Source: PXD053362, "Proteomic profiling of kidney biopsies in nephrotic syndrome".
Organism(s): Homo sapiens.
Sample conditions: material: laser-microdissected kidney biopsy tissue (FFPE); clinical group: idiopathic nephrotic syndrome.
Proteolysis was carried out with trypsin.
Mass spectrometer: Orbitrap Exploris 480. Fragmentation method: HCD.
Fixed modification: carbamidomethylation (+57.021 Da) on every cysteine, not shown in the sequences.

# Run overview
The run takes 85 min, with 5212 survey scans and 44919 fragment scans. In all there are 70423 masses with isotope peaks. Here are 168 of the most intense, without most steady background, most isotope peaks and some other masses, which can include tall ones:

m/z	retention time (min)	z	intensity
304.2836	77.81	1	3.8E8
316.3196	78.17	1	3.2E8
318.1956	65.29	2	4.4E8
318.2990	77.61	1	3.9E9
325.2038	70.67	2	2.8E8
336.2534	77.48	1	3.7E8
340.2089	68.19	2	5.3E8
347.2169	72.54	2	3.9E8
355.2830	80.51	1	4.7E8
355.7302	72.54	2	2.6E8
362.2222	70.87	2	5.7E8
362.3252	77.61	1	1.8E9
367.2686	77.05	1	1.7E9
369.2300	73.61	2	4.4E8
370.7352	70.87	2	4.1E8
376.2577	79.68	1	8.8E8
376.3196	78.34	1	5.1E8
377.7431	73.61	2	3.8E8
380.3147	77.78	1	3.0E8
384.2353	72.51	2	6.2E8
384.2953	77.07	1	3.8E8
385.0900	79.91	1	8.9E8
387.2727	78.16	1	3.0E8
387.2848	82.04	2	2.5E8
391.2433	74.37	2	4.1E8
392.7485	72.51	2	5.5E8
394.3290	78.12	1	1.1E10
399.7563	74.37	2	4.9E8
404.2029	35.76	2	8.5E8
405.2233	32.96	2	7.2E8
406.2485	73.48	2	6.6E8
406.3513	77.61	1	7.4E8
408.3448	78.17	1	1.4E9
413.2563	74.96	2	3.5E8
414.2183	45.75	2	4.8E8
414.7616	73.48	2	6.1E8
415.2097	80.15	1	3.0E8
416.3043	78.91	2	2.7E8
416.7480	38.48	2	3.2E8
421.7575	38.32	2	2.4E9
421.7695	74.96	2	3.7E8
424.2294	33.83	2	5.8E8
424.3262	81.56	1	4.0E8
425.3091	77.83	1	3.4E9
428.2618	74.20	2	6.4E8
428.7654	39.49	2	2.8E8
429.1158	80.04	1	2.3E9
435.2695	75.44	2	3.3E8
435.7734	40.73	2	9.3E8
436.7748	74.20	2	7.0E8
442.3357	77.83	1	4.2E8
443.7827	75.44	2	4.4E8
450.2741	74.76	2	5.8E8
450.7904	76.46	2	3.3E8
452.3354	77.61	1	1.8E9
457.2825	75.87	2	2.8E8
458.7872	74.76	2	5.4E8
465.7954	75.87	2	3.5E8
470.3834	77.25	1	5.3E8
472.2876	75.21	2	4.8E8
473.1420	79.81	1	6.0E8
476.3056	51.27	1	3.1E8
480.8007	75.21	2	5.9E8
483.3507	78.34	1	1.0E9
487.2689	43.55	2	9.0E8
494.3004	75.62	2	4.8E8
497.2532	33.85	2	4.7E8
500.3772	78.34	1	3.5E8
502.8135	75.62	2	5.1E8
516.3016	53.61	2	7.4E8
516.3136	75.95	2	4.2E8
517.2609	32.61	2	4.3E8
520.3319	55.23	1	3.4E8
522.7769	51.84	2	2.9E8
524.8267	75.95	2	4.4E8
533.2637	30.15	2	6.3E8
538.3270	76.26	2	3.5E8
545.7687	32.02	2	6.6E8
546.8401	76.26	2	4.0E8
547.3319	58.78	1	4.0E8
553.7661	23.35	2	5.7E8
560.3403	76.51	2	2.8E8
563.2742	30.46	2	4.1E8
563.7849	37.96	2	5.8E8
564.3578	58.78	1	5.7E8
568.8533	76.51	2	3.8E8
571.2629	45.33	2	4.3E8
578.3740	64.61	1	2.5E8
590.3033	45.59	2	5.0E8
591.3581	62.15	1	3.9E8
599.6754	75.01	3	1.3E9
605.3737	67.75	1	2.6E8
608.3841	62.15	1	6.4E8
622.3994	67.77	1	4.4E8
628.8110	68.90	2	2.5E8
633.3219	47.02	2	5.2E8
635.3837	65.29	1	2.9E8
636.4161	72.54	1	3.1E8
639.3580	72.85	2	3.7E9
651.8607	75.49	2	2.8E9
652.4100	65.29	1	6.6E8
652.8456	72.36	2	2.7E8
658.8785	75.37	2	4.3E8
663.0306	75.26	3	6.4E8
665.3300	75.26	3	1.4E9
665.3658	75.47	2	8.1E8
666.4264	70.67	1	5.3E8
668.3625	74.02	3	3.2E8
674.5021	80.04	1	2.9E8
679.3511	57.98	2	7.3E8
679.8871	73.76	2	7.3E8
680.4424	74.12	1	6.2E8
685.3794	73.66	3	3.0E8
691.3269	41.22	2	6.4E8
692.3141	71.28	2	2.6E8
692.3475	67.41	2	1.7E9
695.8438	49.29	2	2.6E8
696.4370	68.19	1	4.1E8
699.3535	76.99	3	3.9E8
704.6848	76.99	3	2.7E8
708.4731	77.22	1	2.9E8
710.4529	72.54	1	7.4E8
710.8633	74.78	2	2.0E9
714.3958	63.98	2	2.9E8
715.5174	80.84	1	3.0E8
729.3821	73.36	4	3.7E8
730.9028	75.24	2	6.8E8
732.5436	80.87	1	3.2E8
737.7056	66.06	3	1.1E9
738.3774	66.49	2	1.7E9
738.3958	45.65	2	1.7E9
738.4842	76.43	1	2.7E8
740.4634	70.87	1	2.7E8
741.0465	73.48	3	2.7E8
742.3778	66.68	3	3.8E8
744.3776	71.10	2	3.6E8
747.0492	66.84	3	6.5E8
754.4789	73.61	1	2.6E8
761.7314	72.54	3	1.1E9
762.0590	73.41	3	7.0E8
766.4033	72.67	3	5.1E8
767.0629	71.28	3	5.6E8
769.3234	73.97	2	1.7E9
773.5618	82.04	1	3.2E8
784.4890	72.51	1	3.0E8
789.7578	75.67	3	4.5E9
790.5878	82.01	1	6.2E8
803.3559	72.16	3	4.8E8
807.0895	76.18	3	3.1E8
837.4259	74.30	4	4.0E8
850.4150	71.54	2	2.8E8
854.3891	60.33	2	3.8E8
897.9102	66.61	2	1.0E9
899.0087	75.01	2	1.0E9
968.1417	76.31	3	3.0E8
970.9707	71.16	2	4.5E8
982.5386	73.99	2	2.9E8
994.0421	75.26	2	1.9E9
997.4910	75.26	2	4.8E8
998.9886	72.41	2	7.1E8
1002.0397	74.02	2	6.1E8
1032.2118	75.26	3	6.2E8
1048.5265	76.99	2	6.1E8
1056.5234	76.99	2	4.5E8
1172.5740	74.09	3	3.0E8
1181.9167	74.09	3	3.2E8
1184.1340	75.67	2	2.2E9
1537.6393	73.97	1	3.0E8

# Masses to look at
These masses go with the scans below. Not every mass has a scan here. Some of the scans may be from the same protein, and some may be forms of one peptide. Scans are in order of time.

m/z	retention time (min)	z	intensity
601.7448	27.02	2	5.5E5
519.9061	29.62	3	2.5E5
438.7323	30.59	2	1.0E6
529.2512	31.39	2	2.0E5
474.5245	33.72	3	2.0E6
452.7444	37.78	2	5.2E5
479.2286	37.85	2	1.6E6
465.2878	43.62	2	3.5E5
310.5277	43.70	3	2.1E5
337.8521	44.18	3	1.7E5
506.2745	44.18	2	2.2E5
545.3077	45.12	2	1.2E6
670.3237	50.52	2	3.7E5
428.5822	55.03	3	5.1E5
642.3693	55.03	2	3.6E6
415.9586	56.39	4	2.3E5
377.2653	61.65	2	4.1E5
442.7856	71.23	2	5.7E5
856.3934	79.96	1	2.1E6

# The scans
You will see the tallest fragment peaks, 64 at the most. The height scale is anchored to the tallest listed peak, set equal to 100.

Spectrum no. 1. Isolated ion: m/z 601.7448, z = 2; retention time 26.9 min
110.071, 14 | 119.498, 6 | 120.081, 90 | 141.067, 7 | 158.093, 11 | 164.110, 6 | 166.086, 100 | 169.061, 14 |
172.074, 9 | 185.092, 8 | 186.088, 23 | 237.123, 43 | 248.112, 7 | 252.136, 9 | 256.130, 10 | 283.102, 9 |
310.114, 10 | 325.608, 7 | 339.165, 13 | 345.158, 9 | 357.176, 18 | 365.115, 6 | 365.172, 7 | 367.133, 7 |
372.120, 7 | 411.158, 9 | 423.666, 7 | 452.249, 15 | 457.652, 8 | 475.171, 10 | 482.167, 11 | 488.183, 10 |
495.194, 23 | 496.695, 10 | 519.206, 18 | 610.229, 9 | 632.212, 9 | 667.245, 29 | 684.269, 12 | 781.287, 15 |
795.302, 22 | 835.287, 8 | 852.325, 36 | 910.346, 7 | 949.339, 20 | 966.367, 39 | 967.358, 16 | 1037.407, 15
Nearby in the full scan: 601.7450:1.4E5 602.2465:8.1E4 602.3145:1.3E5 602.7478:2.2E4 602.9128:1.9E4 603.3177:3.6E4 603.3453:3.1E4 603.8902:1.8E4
Likeliest peptide: GQDGHGDQGNAF
Assignment confidence: 99%
From: Keratinocyte proline-rich protein (KPRP, Q5T749) (or a close relative), a common contaminant
Peaks accounted for: 166.09 y1, 120.08 Imm-F, 237.12 y2, 966.37 b10, 852.33 b9, 667.25 b7, 495.19 b5, 186.09 b2, 795.30 b8, 949.34 b10-NH3, 519.21 b11++, 1037.41 b11, 110.07 Imm-H, 169.06 b2-NH3, 158.09 a2, 475.17 b10-NH3++, 310.11 int. DGH, 283.10 b3-H2O, 172.07 int. GN

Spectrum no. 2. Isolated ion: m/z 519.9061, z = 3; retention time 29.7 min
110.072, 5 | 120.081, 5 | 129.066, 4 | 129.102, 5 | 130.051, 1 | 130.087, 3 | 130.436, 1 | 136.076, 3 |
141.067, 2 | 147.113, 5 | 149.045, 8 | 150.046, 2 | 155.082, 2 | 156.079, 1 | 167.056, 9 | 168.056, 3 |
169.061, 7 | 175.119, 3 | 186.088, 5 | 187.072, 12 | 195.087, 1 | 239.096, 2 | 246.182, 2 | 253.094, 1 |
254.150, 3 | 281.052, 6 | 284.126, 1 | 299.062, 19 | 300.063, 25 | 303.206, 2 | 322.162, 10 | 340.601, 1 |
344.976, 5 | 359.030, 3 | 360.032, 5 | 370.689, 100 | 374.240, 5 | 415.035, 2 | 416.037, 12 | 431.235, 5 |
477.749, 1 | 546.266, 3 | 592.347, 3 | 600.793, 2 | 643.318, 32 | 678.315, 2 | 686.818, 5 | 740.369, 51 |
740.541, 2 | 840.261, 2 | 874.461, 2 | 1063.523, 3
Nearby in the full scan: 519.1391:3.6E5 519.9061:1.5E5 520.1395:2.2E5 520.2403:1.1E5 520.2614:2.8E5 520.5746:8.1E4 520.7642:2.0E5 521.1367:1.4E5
Likeliest peptide: GQDGHGDQGNAFAGVK
Assignment confidence: 90%
From: Keratinocyte proline-rich protein (KPRP, Q5T749) (or a close relative), a common contaminant
Peaks accounted for: 169.06 b2-NH3, 120.08 Imm-F, 110.07 Imm-H, 147.11 y1, 186.09 b2, 686.82 y14++, 374.24 y4, 129.10 y1-H2O, 130.09 y1-NH3, 1063.52 y11, 592.35 y6, 239.10 b5-H2O++, 303.21 y3, 600.79 y12++, 246.18 y2
Further peaks fit a co-eluting peptide: EGIPPDQQR (2+, m/z 520.26): 175.12 y1, 187.07 b2, 431.24 y3, 546.27 y4, 643.32 y5, 740.37 y6

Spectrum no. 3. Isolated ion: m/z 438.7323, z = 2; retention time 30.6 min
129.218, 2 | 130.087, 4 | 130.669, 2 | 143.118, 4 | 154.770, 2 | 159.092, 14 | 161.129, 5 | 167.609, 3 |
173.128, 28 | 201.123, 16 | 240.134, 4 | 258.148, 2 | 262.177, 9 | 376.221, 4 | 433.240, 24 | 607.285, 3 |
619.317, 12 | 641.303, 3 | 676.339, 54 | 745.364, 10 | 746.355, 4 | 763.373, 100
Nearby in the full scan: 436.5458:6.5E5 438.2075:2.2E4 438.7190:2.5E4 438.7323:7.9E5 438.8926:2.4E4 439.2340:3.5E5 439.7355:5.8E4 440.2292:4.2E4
Likeliest peptide: LSGE(-h2o)LYGR
Assignment confidence: 35%
From: Galactosylceramide sulfotransferase (GAL3ST1, Q99999), if the peptide is right
Peaks accounted for: 763.37 y7, 676.34 y6, 173.13 a2, 201.12 b2, 619.32 y5, 745.36 y7-H2O, 240.13 b3-H2O, 746.36 y7-NH3, 258.15 b3

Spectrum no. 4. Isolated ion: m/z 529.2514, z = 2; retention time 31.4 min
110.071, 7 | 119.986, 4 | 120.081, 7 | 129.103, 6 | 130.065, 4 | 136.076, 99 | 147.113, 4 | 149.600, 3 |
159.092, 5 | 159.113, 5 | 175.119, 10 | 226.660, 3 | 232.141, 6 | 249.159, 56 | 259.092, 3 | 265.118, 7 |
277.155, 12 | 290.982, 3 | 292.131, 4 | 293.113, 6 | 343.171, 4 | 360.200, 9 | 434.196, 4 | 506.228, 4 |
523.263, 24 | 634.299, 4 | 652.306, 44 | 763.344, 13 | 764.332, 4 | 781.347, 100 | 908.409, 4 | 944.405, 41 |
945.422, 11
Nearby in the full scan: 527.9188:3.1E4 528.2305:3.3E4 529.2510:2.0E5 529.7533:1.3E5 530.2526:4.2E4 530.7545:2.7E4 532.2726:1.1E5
Likeliest peptide: LYEEYQGR
Assignment confidence: 99%
From: Keratin, type II cytoskeletal 80 (KRT80, Q6KB66) (or a close relative), a common contaminant
Peaks accounted for: 781.35 y6, 136.08 Imm-Y, 249.16 a2, 652.31 y5, 944.41 y7, 523.26 y4, 763.34 y6-H2O, 277.16 b2, 175.12 y1, 360.20 y3, 265.12 int. YE-CO, 232.14 y2, 293.11 int. YE, 292.13 int. YQ, 343.17 y3-NH3, 634.30 y5-H2O, 259.09 int. EE

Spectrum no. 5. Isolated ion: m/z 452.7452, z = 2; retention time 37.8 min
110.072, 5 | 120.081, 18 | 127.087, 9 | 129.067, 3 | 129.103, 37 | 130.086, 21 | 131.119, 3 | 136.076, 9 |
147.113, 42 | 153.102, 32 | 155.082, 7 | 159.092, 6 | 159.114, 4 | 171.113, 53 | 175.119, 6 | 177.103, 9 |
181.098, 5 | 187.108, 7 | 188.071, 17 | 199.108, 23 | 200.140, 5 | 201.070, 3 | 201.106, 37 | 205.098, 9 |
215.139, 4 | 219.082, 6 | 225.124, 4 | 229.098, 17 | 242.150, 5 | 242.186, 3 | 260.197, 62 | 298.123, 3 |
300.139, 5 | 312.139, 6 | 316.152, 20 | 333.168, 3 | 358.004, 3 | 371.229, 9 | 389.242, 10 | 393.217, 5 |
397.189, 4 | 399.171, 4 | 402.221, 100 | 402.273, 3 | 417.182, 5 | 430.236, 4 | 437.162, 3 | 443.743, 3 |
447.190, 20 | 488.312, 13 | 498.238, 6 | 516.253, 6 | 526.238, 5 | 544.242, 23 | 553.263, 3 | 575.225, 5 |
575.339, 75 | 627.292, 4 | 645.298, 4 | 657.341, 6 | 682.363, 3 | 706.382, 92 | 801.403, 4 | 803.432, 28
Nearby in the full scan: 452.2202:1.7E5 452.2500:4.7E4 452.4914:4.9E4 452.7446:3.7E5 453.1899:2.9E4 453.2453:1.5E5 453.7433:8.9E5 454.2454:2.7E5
Likeliest peptide: TPMSVEIK
Assignment confidence: 99%
From: Lysophospholipase D GDPD3 (GDPD3, Q7L5L3)
Peaks accounted for: 402.22 y7++, 706.38 y6, 575.34 y5, 260.20 y2, 171.11 a2, 147.11 y1, 129.10 y1-H2O, 803.43 y7, 199.11 b2, 544.24 int. PMSVE, 130.09 y1-NH3, 316.15 int. SVE, 447.19 int. MSVE, 488.31 y4, 389.24 y3, 371.23 y3-H2O, 187.11 int. SV, 498.24 b5-H2O, 219.08 int. MS, 312.14 b3-H2O, 516.25 b5, 181.10 b2-H2O, 393.22 y7-H2O++, 417.18 b4, 627.29 b6-H2O, 399.17 b4-H2O, 645.30 b6, 159.11 int. SV-CO, 242.19 y2-H2O, 443.74 p-H2O++, 201.07 int. MS-H2O

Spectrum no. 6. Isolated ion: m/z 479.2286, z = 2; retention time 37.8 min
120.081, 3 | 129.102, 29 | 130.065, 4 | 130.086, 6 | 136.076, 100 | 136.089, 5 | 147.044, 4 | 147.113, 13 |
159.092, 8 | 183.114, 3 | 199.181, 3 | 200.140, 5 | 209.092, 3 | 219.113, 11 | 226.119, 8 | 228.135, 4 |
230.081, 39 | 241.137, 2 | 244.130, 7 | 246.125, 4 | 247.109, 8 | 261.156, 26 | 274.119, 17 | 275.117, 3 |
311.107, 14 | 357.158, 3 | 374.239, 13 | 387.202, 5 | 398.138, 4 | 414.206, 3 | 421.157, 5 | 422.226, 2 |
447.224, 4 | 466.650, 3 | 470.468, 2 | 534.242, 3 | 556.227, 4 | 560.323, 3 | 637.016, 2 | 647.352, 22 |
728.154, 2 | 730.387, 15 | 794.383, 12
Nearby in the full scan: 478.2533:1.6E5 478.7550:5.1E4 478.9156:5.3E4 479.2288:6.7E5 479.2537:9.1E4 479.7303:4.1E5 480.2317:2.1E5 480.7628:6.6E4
Likeliest peptide: YM(ox)SWINK
Assignment confidence: 99%
From: Kallikrein-10 (KLK10, O43240)
Peaks accounted for: 136.08 Imm-Y, 129.10 y1-H2O, 261.16 y2, 647.35 y5, 274.12 int. SW, 730.39 y6-CH4SO, 311.11 b2, 147.11 y1, 374.24 y3, 794.38 y6, 247.11 b2-CH4SO, 159.09 Imm-W, 244.13 y2-NH3, 130.09 y1-NH3, 421.16 int. M(ox)SW, 200.14 int. IN-CO, 387.20 int. SWI, 246.13 int. SW-CO, 398.14 b3, 228.14 int. IN, 560.32 y4, 534.24 int. M(ox)SWI

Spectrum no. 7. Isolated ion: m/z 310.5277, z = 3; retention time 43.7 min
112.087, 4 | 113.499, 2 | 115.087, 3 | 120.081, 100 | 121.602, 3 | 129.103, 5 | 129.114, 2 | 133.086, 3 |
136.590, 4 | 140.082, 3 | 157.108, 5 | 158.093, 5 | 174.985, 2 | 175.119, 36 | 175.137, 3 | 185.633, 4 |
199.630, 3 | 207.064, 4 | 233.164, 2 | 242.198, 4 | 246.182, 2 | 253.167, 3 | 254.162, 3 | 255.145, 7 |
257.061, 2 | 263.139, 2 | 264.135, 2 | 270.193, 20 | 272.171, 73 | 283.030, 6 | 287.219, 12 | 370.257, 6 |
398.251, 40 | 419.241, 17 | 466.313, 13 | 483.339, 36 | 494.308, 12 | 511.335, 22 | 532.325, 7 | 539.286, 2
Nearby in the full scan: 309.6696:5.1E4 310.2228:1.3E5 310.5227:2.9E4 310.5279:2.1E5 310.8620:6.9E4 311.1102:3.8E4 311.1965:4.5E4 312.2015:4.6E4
Likeliest peptide: RLQLFPR
Assignment confidence: 99%
From: Keratinocyte proline-rich protein (KPRP, Q5T749) (or a close relative), a common contaminant
Peaks accounted for: 120.08 Imm-F, 272.17 y2, 398.25 b3, 483.34 a4, 175.12 y1, 511.34 b4, 270.19 b2, 419.24 y3, 494.31 b4-NH3, 532.33 y4, 255.15 y2-NH3, 370.26 a3, 157.11 y1-H2O, 158.09 y1-NH3, 112.09 Imm-R-NH3, 136.59 y2++, 242.20 a2, 199.63 b3++, 254.16 y2-H2O, 253.17 b2-NH3, 129.11 a1

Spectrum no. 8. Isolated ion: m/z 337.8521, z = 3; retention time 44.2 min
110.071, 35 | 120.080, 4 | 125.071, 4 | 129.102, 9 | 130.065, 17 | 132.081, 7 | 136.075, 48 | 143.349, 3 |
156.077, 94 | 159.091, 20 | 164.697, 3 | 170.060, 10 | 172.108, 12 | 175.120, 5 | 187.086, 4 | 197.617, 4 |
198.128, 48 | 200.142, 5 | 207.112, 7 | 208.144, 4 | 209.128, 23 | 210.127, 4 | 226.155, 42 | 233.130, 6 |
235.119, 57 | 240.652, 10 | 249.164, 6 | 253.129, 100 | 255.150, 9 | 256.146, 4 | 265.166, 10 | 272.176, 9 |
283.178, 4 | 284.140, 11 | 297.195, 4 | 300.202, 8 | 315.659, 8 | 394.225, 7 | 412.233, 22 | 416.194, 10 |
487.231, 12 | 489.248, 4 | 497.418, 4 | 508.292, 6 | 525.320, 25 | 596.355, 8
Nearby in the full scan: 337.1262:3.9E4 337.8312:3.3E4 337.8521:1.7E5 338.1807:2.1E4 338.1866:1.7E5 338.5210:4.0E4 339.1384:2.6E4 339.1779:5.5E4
Likeliest peptide: KPWLAYPH
Assignment confidence: 99%
From: Prenylcysteine oxidase 1 (PCYOX1, Q9UHG3)
Peaks accounted for: 253.13 y2, 156.08 y1, 235.12 y2-H2O, 136.08 Imm-Y, 226.16 b2, 110.07 Imm-H, 525.32 b4, 209.13 b2-NH3, 412.23 b3, 159.09 Imm-W, 487.23 y4, 284.14 int. PW, 416.19 y3, 596.36 b5, 394.23 b3-H2O, 508.29 b4-NH3, 256.15 int. PW-CO, 197.62 b3-H2O++, 208.14 b2-H2O

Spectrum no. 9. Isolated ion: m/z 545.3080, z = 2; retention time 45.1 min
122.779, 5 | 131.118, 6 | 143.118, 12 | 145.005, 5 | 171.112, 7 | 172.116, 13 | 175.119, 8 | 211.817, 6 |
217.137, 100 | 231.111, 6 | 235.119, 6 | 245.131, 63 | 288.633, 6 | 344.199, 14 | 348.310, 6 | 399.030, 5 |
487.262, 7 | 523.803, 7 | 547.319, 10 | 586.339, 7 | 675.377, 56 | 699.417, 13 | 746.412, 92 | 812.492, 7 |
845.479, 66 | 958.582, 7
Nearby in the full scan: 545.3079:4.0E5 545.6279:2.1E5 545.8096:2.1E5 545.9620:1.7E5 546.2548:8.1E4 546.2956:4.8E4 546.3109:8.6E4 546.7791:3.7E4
Likeliest peptide: MLVAGATSIAR
Assignment confidence: 99%
From: Vinculin (VCL, P18206)
Peaks accounted for: 217.14 a2, 746.41 y8, 845.48 y9, 245.13 b2, 675.38 y7, 344.20 b3, 143.12 int. VA-CO, 547.32 y5, 175.12 y1, 171.11 int. VA

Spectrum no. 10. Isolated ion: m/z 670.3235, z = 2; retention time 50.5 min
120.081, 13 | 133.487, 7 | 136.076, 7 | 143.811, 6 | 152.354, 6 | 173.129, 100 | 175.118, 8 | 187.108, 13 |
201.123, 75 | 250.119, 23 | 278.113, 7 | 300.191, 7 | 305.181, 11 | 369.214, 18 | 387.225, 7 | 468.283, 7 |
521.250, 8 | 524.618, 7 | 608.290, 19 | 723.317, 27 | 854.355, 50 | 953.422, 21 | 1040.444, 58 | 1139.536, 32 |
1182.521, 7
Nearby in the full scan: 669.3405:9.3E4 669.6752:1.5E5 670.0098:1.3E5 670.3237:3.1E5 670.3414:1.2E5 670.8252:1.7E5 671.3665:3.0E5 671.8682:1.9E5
Likeliest peptide: SIVSVMDSDTTGK
Assignment confidence: 99%
From: Calpain small subunit 2 (CAPNS2, Q96L46)
Peaks accounted for: 173.13 a2, 201.12 b2, 1040.44 y10, 854.36 y8, 1139.54 y11, 723.32 y7, 953.42 y9, 608.29 y6, 369.21 b4-H2O, 187.11 y2-NH3, 305.18 y3, 521.25 y5, 387.23 b4, 468.28 b5-H2O, 300.19 b3

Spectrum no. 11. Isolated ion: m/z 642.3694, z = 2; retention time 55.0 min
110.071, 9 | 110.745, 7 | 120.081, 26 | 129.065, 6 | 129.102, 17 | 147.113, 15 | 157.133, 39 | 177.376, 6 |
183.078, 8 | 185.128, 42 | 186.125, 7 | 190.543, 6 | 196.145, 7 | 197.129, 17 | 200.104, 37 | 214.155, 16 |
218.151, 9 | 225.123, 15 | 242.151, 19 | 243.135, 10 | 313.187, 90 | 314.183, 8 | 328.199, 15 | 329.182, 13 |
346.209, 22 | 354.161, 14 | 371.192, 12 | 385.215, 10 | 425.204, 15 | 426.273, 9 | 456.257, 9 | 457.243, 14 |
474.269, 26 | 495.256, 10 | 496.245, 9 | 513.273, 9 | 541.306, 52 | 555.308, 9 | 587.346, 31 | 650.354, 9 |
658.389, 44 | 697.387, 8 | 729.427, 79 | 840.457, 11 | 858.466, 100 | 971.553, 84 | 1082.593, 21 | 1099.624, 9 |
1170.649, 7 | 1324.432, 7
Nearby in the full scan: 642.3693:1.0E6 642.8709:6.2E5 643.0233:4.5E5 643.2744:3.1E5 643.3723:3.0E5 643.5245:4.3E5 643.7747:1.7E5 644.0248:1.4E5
Likeliest peptide: LAQLEAALQQAK
Assignment confidence: 99%
From: Keratin, type II cytoskeletal 80 (KRT80, Q6KB66) (or a close relative), a common contaminant
Peaks accounted for: 858.47 y8, 313.19 b3, 971.55 y9, 729.43 y7, 541.31 y10-H2O++, 658.39 y6, 185.13 b2, 157.13 a2, 200.10 int. AQ, 587.35 y5, 474.27 y4, 346.21 y3, 1082.59 y10-NH3, 242.15 int. QL, 129.10 y1-H2O, 214.16 int. QL-CO, 225.12 int. LE-H2O, 328.20 y3-H2O, 147.11 y1, 457.24 y4-NH3, 329.18 y3-NH3, 371.19 int. QLE, 840.46 y8-H2O, 243.14 int. LE, 456.26 y4-H2O, 1099.62 y10, 218.15 y2, 555.31 b5, 426.27 b4, 697.39 b7, 1170.65 y11

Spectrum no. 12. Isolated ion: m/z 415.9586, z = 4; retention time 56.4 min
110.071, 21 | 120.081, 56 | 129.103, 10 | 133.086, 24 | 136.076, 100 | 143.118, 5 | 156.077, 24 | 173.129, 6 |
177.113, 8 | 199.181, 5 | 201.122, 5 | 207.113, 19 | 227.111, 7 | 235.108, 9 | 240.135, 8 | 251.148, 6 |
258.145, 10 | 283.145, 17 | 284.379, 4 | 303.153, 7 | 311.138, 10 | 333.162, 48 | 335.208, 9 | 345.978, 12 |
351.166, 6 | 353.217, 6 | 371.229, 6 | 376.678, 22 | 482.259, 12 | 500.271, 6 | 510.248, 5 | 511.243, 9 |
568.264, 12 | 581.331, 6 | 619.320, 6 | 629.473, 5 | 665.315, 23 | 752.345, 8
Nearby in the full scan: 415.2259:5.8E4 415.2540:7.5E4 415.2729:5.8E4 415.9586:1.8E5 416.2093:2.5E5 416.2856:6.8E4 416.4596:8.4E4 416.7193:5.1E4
Likeliest peptide: EKLEVYFSPGHFAH
Assignment confidence: 99%
From: Lysophospholipase D GDPD3 (GDPD3, Q7L5L3)
Peaks accounted for: 136.08 Imm-Y, 120.08 Imm-F, 333.16 y6++, 156.08 y1, 665.32 y6, 376.68 y7++, 110.07 Imm-H, 207.11 int. FS-CO, 283.15 int. YF-CO, 568.26 y5, 482.26 b4-H2O, 311.14 int. YF, 258.15 b2, 511.24 y4, 235.11 int. FS, 240.14 b2-H2O, 177.11 b3-H2O++, 752.35 y7, 227.11 y2, 500.27 b4, 371.23 b3, 353.22 b3-H2O, 581.33 b5-H2O, 510.25 int. PGHFA

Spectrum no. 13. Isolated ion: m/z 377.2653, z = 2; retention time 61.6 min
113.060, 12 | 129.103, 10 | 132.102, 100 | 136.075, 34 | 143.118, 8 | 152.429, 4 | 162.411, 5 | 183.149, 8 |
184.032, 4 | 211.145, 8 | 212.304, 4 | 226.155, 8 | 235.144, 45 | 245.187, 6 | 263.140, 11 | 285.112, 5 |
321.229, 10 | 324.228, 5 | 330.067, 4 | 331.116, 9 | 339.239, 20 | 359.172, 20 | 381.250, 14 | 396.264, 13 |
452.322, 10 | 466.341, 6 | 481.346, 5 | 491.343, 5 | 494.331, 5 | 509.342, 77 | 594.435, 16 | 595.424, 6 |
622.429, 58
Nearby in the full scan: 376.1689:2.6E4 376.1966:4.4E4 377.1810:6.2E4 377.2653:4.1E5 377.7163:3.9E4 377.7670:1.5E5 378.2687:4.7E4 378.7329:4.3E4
Likeliest peptide: KPIIGIL
Assignment confidence: 95%
From: Gamma-glutamyl hydrolase (GGH, Q92820)
Peaks accounted for: 132.10 y1, 509.34 b5, 622.43 b6, 339.24 b3, 594.44 a6, 381.25 int. PIIG, 452.32 b4, 321.23 b3-H2O, 211.15 int. PI, 226.16 b2, 183.15 int. PI-CO, 245.19 y2, 481.35 a5, 494.33 int. PIIGI, 324.23 int. PII

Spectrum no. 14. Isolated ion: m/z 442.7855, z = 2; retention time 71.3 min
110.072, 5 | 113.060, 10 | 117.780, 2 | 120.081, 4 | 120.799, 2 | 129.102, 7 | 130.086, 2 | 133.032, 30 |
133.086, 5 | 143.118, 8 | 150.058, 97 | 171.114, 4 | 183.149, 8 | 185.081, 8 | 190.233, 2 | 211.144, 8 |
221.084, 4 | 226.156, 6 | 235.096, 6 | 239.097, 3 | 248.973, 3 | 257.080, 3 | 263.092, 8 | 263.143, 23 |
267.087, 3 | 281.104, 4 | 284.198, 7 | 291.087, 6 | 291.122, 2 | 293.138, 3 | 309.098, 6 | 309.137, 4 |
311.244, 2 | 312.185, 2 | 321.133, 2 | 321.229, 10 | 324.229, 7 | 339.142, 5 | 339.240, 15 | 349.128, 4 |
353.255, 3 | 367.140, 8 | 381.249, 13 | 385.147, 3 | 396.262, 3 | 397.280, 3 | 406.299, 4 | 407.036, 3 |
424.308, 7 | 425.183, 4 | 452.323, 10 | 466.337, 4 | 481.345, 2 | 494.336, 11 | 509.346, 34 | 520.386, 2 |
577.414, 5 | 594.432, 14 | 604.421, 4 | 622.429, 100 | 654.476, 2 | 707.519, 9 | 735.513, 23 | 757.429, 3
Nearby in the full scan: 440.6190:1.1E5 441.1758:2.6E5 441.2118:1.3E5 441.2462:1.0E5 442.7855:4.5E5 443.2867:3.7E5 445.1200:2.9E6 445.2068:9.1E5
Against scan 13, the neutral mass is about 131.04 Da heavier. Recurring here: that scan's b2, b3, b4, b5 and b6. Shifted by that mass: that scan's y1 to 263.14 (y2 here).
Likeliest peptide: KPIIGILM
Assignment confidence: 99%
From: Gamma-glutamyl hydrolase (GGH, Q92820)
Peaks accounted for: 622.43 b6, 150.06 y1, 509.35 b5, 735.51 b7, 263.14 y2, 339.24 b3, 594.43 a6, 381.25 int. PIIG, 494.34 int. PIIGI, 321.23 b3-H2O, 452.32 b4, 707.52 a7, 183.15 int. PI-CO, 211.14 int. PI, 143.12 int. IG-CO, 284.20 int. IIG, 324.23 int. PII, 226.16 b2, 171.11 int. IG, 604.42 b6-H2O, 397.28 int. IIGI, 311.24 a3

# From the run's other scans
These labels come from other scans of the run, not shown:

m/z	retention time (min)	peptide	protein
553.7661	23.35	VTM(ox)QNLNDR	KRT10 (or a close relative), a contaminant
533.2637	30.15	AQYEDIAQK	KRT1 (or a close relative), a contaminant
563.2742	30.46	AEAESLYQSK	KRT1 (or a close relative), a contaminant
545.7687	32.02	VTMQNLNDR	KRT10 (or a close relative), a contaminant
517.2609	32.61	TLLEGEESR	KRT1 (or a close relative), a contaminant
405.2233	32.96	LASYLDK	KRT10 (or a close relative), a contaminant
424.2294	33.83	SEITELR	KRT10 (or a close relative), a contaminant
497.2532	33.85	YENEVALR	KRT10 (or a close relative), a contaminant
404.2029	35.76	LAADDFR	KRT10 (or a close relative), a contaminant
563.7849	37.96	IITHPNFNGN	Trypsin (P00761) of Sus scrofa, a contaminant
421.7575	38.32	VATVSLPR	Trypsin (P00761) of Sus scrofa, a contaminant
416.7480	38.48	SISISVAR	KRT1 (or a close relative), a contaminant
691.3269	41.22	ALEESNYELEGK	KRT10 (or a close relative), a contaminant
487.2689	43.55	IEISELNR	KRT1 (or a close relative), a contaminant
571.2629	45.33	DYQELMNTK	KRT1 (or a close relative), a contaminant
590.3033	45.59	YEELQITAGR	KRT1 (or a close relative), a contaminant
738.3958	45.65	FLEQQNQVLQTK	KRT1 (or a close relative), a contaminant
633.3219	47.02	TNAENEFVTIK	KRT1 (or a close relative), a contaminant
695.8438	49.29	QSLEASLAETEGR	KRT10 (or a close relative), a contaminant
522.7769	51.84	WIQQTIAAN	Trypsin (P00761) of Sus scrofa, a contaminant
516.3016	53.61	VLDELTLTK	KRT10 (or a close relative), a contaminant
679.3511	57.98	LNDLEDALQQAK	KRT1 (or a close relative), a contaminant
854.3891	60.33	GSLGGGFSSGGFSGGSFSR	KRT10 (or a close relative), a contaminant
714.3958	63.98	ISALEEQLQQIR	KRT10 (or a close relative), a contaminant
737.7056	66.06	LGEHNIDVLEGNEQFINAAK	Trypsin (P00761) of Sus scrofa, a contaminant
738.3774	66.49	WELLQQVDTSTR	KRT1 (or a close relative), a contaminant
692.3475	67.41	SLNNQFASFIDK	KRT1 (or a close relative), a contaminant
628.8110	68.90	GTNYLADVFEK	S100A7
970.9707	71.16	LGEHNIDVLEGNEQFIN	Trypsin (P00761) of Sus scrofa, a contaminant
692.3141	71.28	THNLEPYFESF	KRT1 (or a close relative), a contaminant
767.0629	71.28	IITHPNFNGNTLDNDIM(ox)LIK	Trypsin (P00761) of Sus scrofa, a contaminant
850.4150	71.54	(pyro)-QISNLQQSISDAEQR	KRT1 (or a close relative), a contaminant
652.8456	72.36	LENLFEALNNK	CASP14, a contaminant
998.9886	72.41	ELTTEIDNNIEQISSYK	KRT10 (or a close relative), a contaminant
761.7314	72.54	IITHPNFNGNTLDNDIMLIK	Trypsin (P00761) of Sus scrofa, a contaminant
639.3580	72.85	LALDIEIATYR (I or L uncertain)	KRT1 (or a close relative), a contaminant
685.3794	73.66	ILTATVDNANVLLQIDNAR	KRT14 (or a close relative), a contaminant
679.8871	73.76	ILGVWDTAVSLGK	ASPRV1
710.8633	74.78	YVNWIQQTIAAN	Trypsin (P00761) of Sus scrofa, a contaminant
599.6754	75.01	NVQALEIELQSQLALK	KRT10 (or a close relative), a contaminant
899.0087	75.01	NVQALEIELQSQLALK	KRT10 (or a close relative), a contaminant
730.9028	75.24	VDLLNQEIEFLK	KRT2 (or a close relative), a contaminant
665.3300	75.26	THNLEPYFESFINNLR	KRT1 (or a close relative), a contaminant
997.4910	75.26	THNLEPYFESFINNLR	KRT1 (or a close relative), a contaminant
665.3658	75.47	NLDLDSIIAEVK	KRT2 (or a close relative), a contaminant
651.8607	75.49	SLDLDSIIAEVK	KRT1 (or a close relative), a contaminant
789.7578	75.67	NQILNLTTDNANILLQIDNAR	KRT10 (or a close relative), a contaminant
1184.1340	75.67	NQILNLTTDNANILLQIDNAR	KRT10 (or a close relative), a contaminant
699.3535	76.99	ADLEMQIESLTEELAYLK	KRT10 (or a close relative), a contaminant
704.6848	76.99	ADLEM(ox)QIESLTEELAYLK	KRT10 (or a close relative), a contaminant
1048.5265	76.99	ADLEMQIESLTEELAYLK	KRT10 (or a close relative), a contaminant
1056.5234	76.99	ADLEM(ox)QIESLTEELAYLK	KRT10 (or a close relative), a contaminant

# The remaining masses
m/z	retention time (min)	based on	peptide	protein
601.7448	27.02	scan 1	GQDGHGDQGNAF	KPRP (or a close relative), a contaminant
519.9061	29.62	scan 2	GQDGHGDQGNAFAGVK	KPRP (or a close relative), a contaminant
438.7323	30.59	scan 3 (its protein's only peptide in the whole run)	LSGE(-h2o)LYGR (only a guess)	GAL3ST1, if the peptide is right (rests on one peptide)
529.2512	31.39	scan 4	LYEEYQGR	KRT80 (or a close relative), a contaminant
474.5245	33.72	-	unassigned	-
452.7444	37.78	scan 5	TPMSVEIK	GDPD3
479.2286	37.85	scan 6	YM(ox)SWINK	KLK10
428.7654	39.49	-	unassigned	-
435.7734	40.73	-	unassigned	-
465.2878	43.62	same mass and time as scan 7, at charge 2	RLQLFPR	KPRP (or a close relative), a contaminant
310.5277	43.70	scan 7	RLQLFPR	KPRP (or a close relative), a contaminant
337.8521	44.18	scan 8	KPWLAYPH	PCYOX1
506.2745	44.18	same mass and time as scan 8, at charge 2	KPWLAYPH	PCYOX1
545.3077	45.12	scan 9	MLVAGATSIAR	VCL
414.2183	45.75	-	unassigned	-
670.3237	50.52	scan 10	SIVSVMDSDTTGK	CAPNS2
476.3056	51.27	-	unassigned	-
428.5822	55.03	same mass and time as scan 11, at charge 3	LAQLEAALQQAK	KRT80 (or a close relative), a contaminant
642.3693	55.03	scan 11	LAQLEAALQQAK	KRT80 (or a close relative), a contaminant
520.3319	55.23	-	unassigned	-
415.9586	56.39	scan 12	EKLEVYFSPGHFAH	GDPD3
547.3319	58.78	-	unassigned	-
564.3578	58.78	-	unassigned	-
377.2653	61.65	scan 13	KPIIGIL	GGH
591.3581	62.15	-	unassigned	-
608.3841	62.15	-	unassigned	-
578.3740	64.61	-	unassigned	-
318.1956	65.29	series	probably an ethoxylated polymer, in a series with steps of C2H4O	-
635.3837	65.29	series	probably an ethoxylated polymer, in a series with steps of C2H4O	-
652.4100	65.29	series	probably an ethoxylated polymer, in a series with steps of C2H4O	-
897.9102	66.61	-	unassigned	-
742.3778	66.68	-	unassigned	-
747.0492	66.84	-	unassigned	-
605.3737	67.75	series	probably an ethoxylated polymer, in a series with steps of C2H4O	-
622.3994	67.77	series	probably an ethoxylated polymer, in a series with steps of C2H4O	-
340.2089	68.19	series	probably an ethoxylated polymer, in a series with steps of C2H4O	-
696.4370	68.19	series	probably an ethoxylated polymer, in a series with steps of C2H4O	-
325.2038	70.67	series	probably an ethoxylated polymer, in a series with steps of C2H4O	-
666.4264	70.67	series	probably an ethoxylated polymer, in a series with steps of C2H4O	-
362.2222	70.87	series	probably an ethoxylated polymer, in a series with steps of C2H4O	-
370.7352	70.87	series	probably an ethoxylated polymer, in a series with steps of C2H4O	-
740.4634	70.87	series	probably an ethoxylated polymer, in a series with steps of C2H4O	-
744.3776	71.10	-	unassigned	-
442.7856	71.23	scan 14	KPIIGILM	GGH
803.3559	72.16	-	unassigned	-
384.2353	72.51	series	probably an ethoxylated polymer, in a series with steps of C2H4O	-
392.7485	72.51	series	probably an ethoxylated polymer, in a series with steps of C2H4O	-
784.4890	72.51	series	probably an ethoxylated polymer, in a series with steps of C2H4O	-
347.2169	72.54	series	probably an ethoxylated polymer, in a series with steps of C2H4O	-
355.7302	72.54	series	probably an ethoxylated polymer, in a series with steps of C2H4O	-
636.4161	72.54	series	probably an ethoxylated polymer, in a series with steps of C2H4O	-
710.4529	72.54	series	probably an ethoxylated polymer, in a series with steps of C2H4O	-
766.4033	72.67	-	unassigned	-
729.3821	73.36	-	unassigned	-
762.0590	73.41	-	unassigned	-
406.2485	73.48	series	probably an ethoxylated polymer, in a series with steps of C2H4O	-
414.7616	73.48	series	probably an ethoxylated polymer, in a series with steps of C2H4O	-
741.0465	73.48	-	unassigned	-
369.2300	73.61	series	probably an ethoxylated polymer, in a series with steps of C2H4O	-
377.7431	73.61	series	probably an ethoxylated polymer, in a series with steps of C2H4O	-
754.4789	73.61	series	probably an ethoxylated polymer, in a series with steps of C2H4O	-
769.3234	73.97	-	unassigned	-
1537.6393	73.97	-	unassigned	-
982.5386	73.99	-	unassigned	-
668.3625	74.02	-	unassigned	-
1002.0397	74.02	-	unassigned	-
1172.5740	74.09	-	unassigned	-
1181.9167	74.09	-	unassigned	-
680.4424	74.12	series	probably an ethoxylated polymer, in a series with steps of C2H4O	-
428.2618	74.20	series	probably an ethoxylated polymer, in a series with steps of C2H4O	-
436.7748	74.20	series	probably an ethoxylated polymer, in a series with steps of C2H4O	-
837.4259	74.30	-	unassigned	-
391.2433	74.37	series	probably an ethoxylated polymer, in a series with steps of C2H4O	-
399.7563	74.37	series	probably an ethoxylated polymer, in a series with steps of C2H4O	-
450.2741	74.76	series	probably an ethoxylated polymer, in a series with steps of C2H4O	-
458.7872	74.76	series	probably an ethoxylated polymer, in a series with steps of C2H4O	-
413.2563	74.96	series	probably an ethoxylated polymer, in a series with steps of C2H4O	-
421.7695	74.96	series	probably an ethoxylated polymer, in a series with steps of C2H4O	-
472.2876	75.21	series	probably an ethoxylated polymer, in a series with steps of C2H4O	-
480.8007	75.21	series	probably an ethoxylated polymer, in a series with steps of C2H4O	-
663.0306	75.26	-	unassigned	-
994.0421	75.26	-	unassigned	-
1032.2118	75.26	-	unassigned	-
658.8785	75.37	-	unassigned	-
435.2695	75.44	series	probably an ethoxylated polymer, in a series with steps of C2H4O	-
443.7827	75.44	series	probably an ethoxylated polymer, in a series with steps of C2H4O	-
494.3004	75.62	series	probably an ethoxylated polymer, in a series with steps of C2H4O	-
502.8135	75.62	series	probably an ethoxylated polymer, in a series with steps of C2H4O	-
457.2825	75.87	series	probably an ethoxylated polymer, in a series with steps of C2H4O	-
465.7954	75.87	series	probably an ethoxylated polymer, in a series with steps of C2H4O	-
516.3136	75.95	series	probably an ethoxylated polymer, in a series with steps of C2H4O	-
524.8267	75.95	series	probably an ethoxylated polymer, in a series with steps of C2H4O	-
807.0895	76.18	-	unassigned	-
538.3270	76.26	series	probably an ethoxylated polymer, in a series with steps of C2H4O	-
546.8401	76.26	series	probably an ethoxylated polymer, in a series with steps of C2H4O	-
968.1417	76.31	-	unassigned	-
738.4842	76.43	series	probably an ethoxylated polymer, in a series with steps of C2H4O	-
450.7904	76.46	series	probably an ethoxylated polymer, in a series with steps of C2H4O	-
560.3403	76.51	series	probably an ethoxylated polymer, in a series with steps of C2H4O	-
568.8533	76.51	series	probably an ethoxylated polymer, in a series with steps of C2H4O	-
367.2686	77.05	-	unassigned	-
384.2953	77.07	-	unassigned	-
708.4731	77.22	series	probably an ethoxylated polymer, in a series with steps of C2H4O	-
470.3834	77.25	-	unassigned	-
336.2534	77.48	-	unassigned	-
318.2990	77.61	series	probably an ethoxylated polymer, in a series with steps of C2H4O	-
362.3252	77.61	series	probably an ethoxylated polymer, in a series with steps of C2H4O	-
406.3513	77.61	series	probably an ethoxylated polymer, in a series with steps of C2H4O	-
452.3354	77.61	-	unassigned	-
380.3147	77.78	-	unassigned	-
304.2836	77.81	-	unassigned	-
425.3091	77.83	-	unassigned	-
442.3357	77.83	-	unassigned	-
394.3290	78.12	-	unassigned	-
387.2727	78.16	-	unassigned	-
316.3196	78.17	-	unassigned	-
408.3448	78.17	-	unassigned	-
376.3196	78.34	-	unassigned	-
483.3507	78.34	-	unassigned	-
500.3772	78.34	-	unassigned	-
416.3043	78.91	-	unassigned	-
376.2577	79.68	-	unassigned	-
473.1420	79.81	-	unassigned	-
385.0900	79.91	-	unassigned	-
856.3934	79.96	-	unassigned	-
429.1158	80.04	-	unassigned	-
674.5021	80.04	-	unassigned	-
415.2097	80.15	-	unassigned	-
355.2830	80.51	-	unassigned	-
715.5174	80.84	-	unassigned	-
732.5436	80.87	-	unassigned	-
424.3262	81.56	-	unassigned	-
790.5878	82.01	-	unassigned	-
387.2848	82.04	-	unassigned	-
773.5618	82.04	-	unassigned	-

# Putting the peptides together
- Scans 1, 2 and 7: 3 peptides of Keratinocyte proline-rich protein (KPRP, Q5T749), a common contaminant. These scans cover residues 261-267 and 556-571 of its 579 residues.
- Scans 4 and 11: 2 peptides of Keratin, type II cytoskeletal 80 (KRT80, Q6KB66), a common contaminant. These scans cover residues 131-138 and 345-356 of its 452 residues.
- Scans 5 and 12: 2 peptides of Lysophospholipase D GDPD3 (GDPD3, Q7L5L3). These scans cover residues 113-126 and 145-152 of its 318 residues.
- Scans 13 and 14: 2 peptides of Gamma-glutamyl hydrolase (GGH, Q92820). These scans cover residues 33-40 of its 318 residues.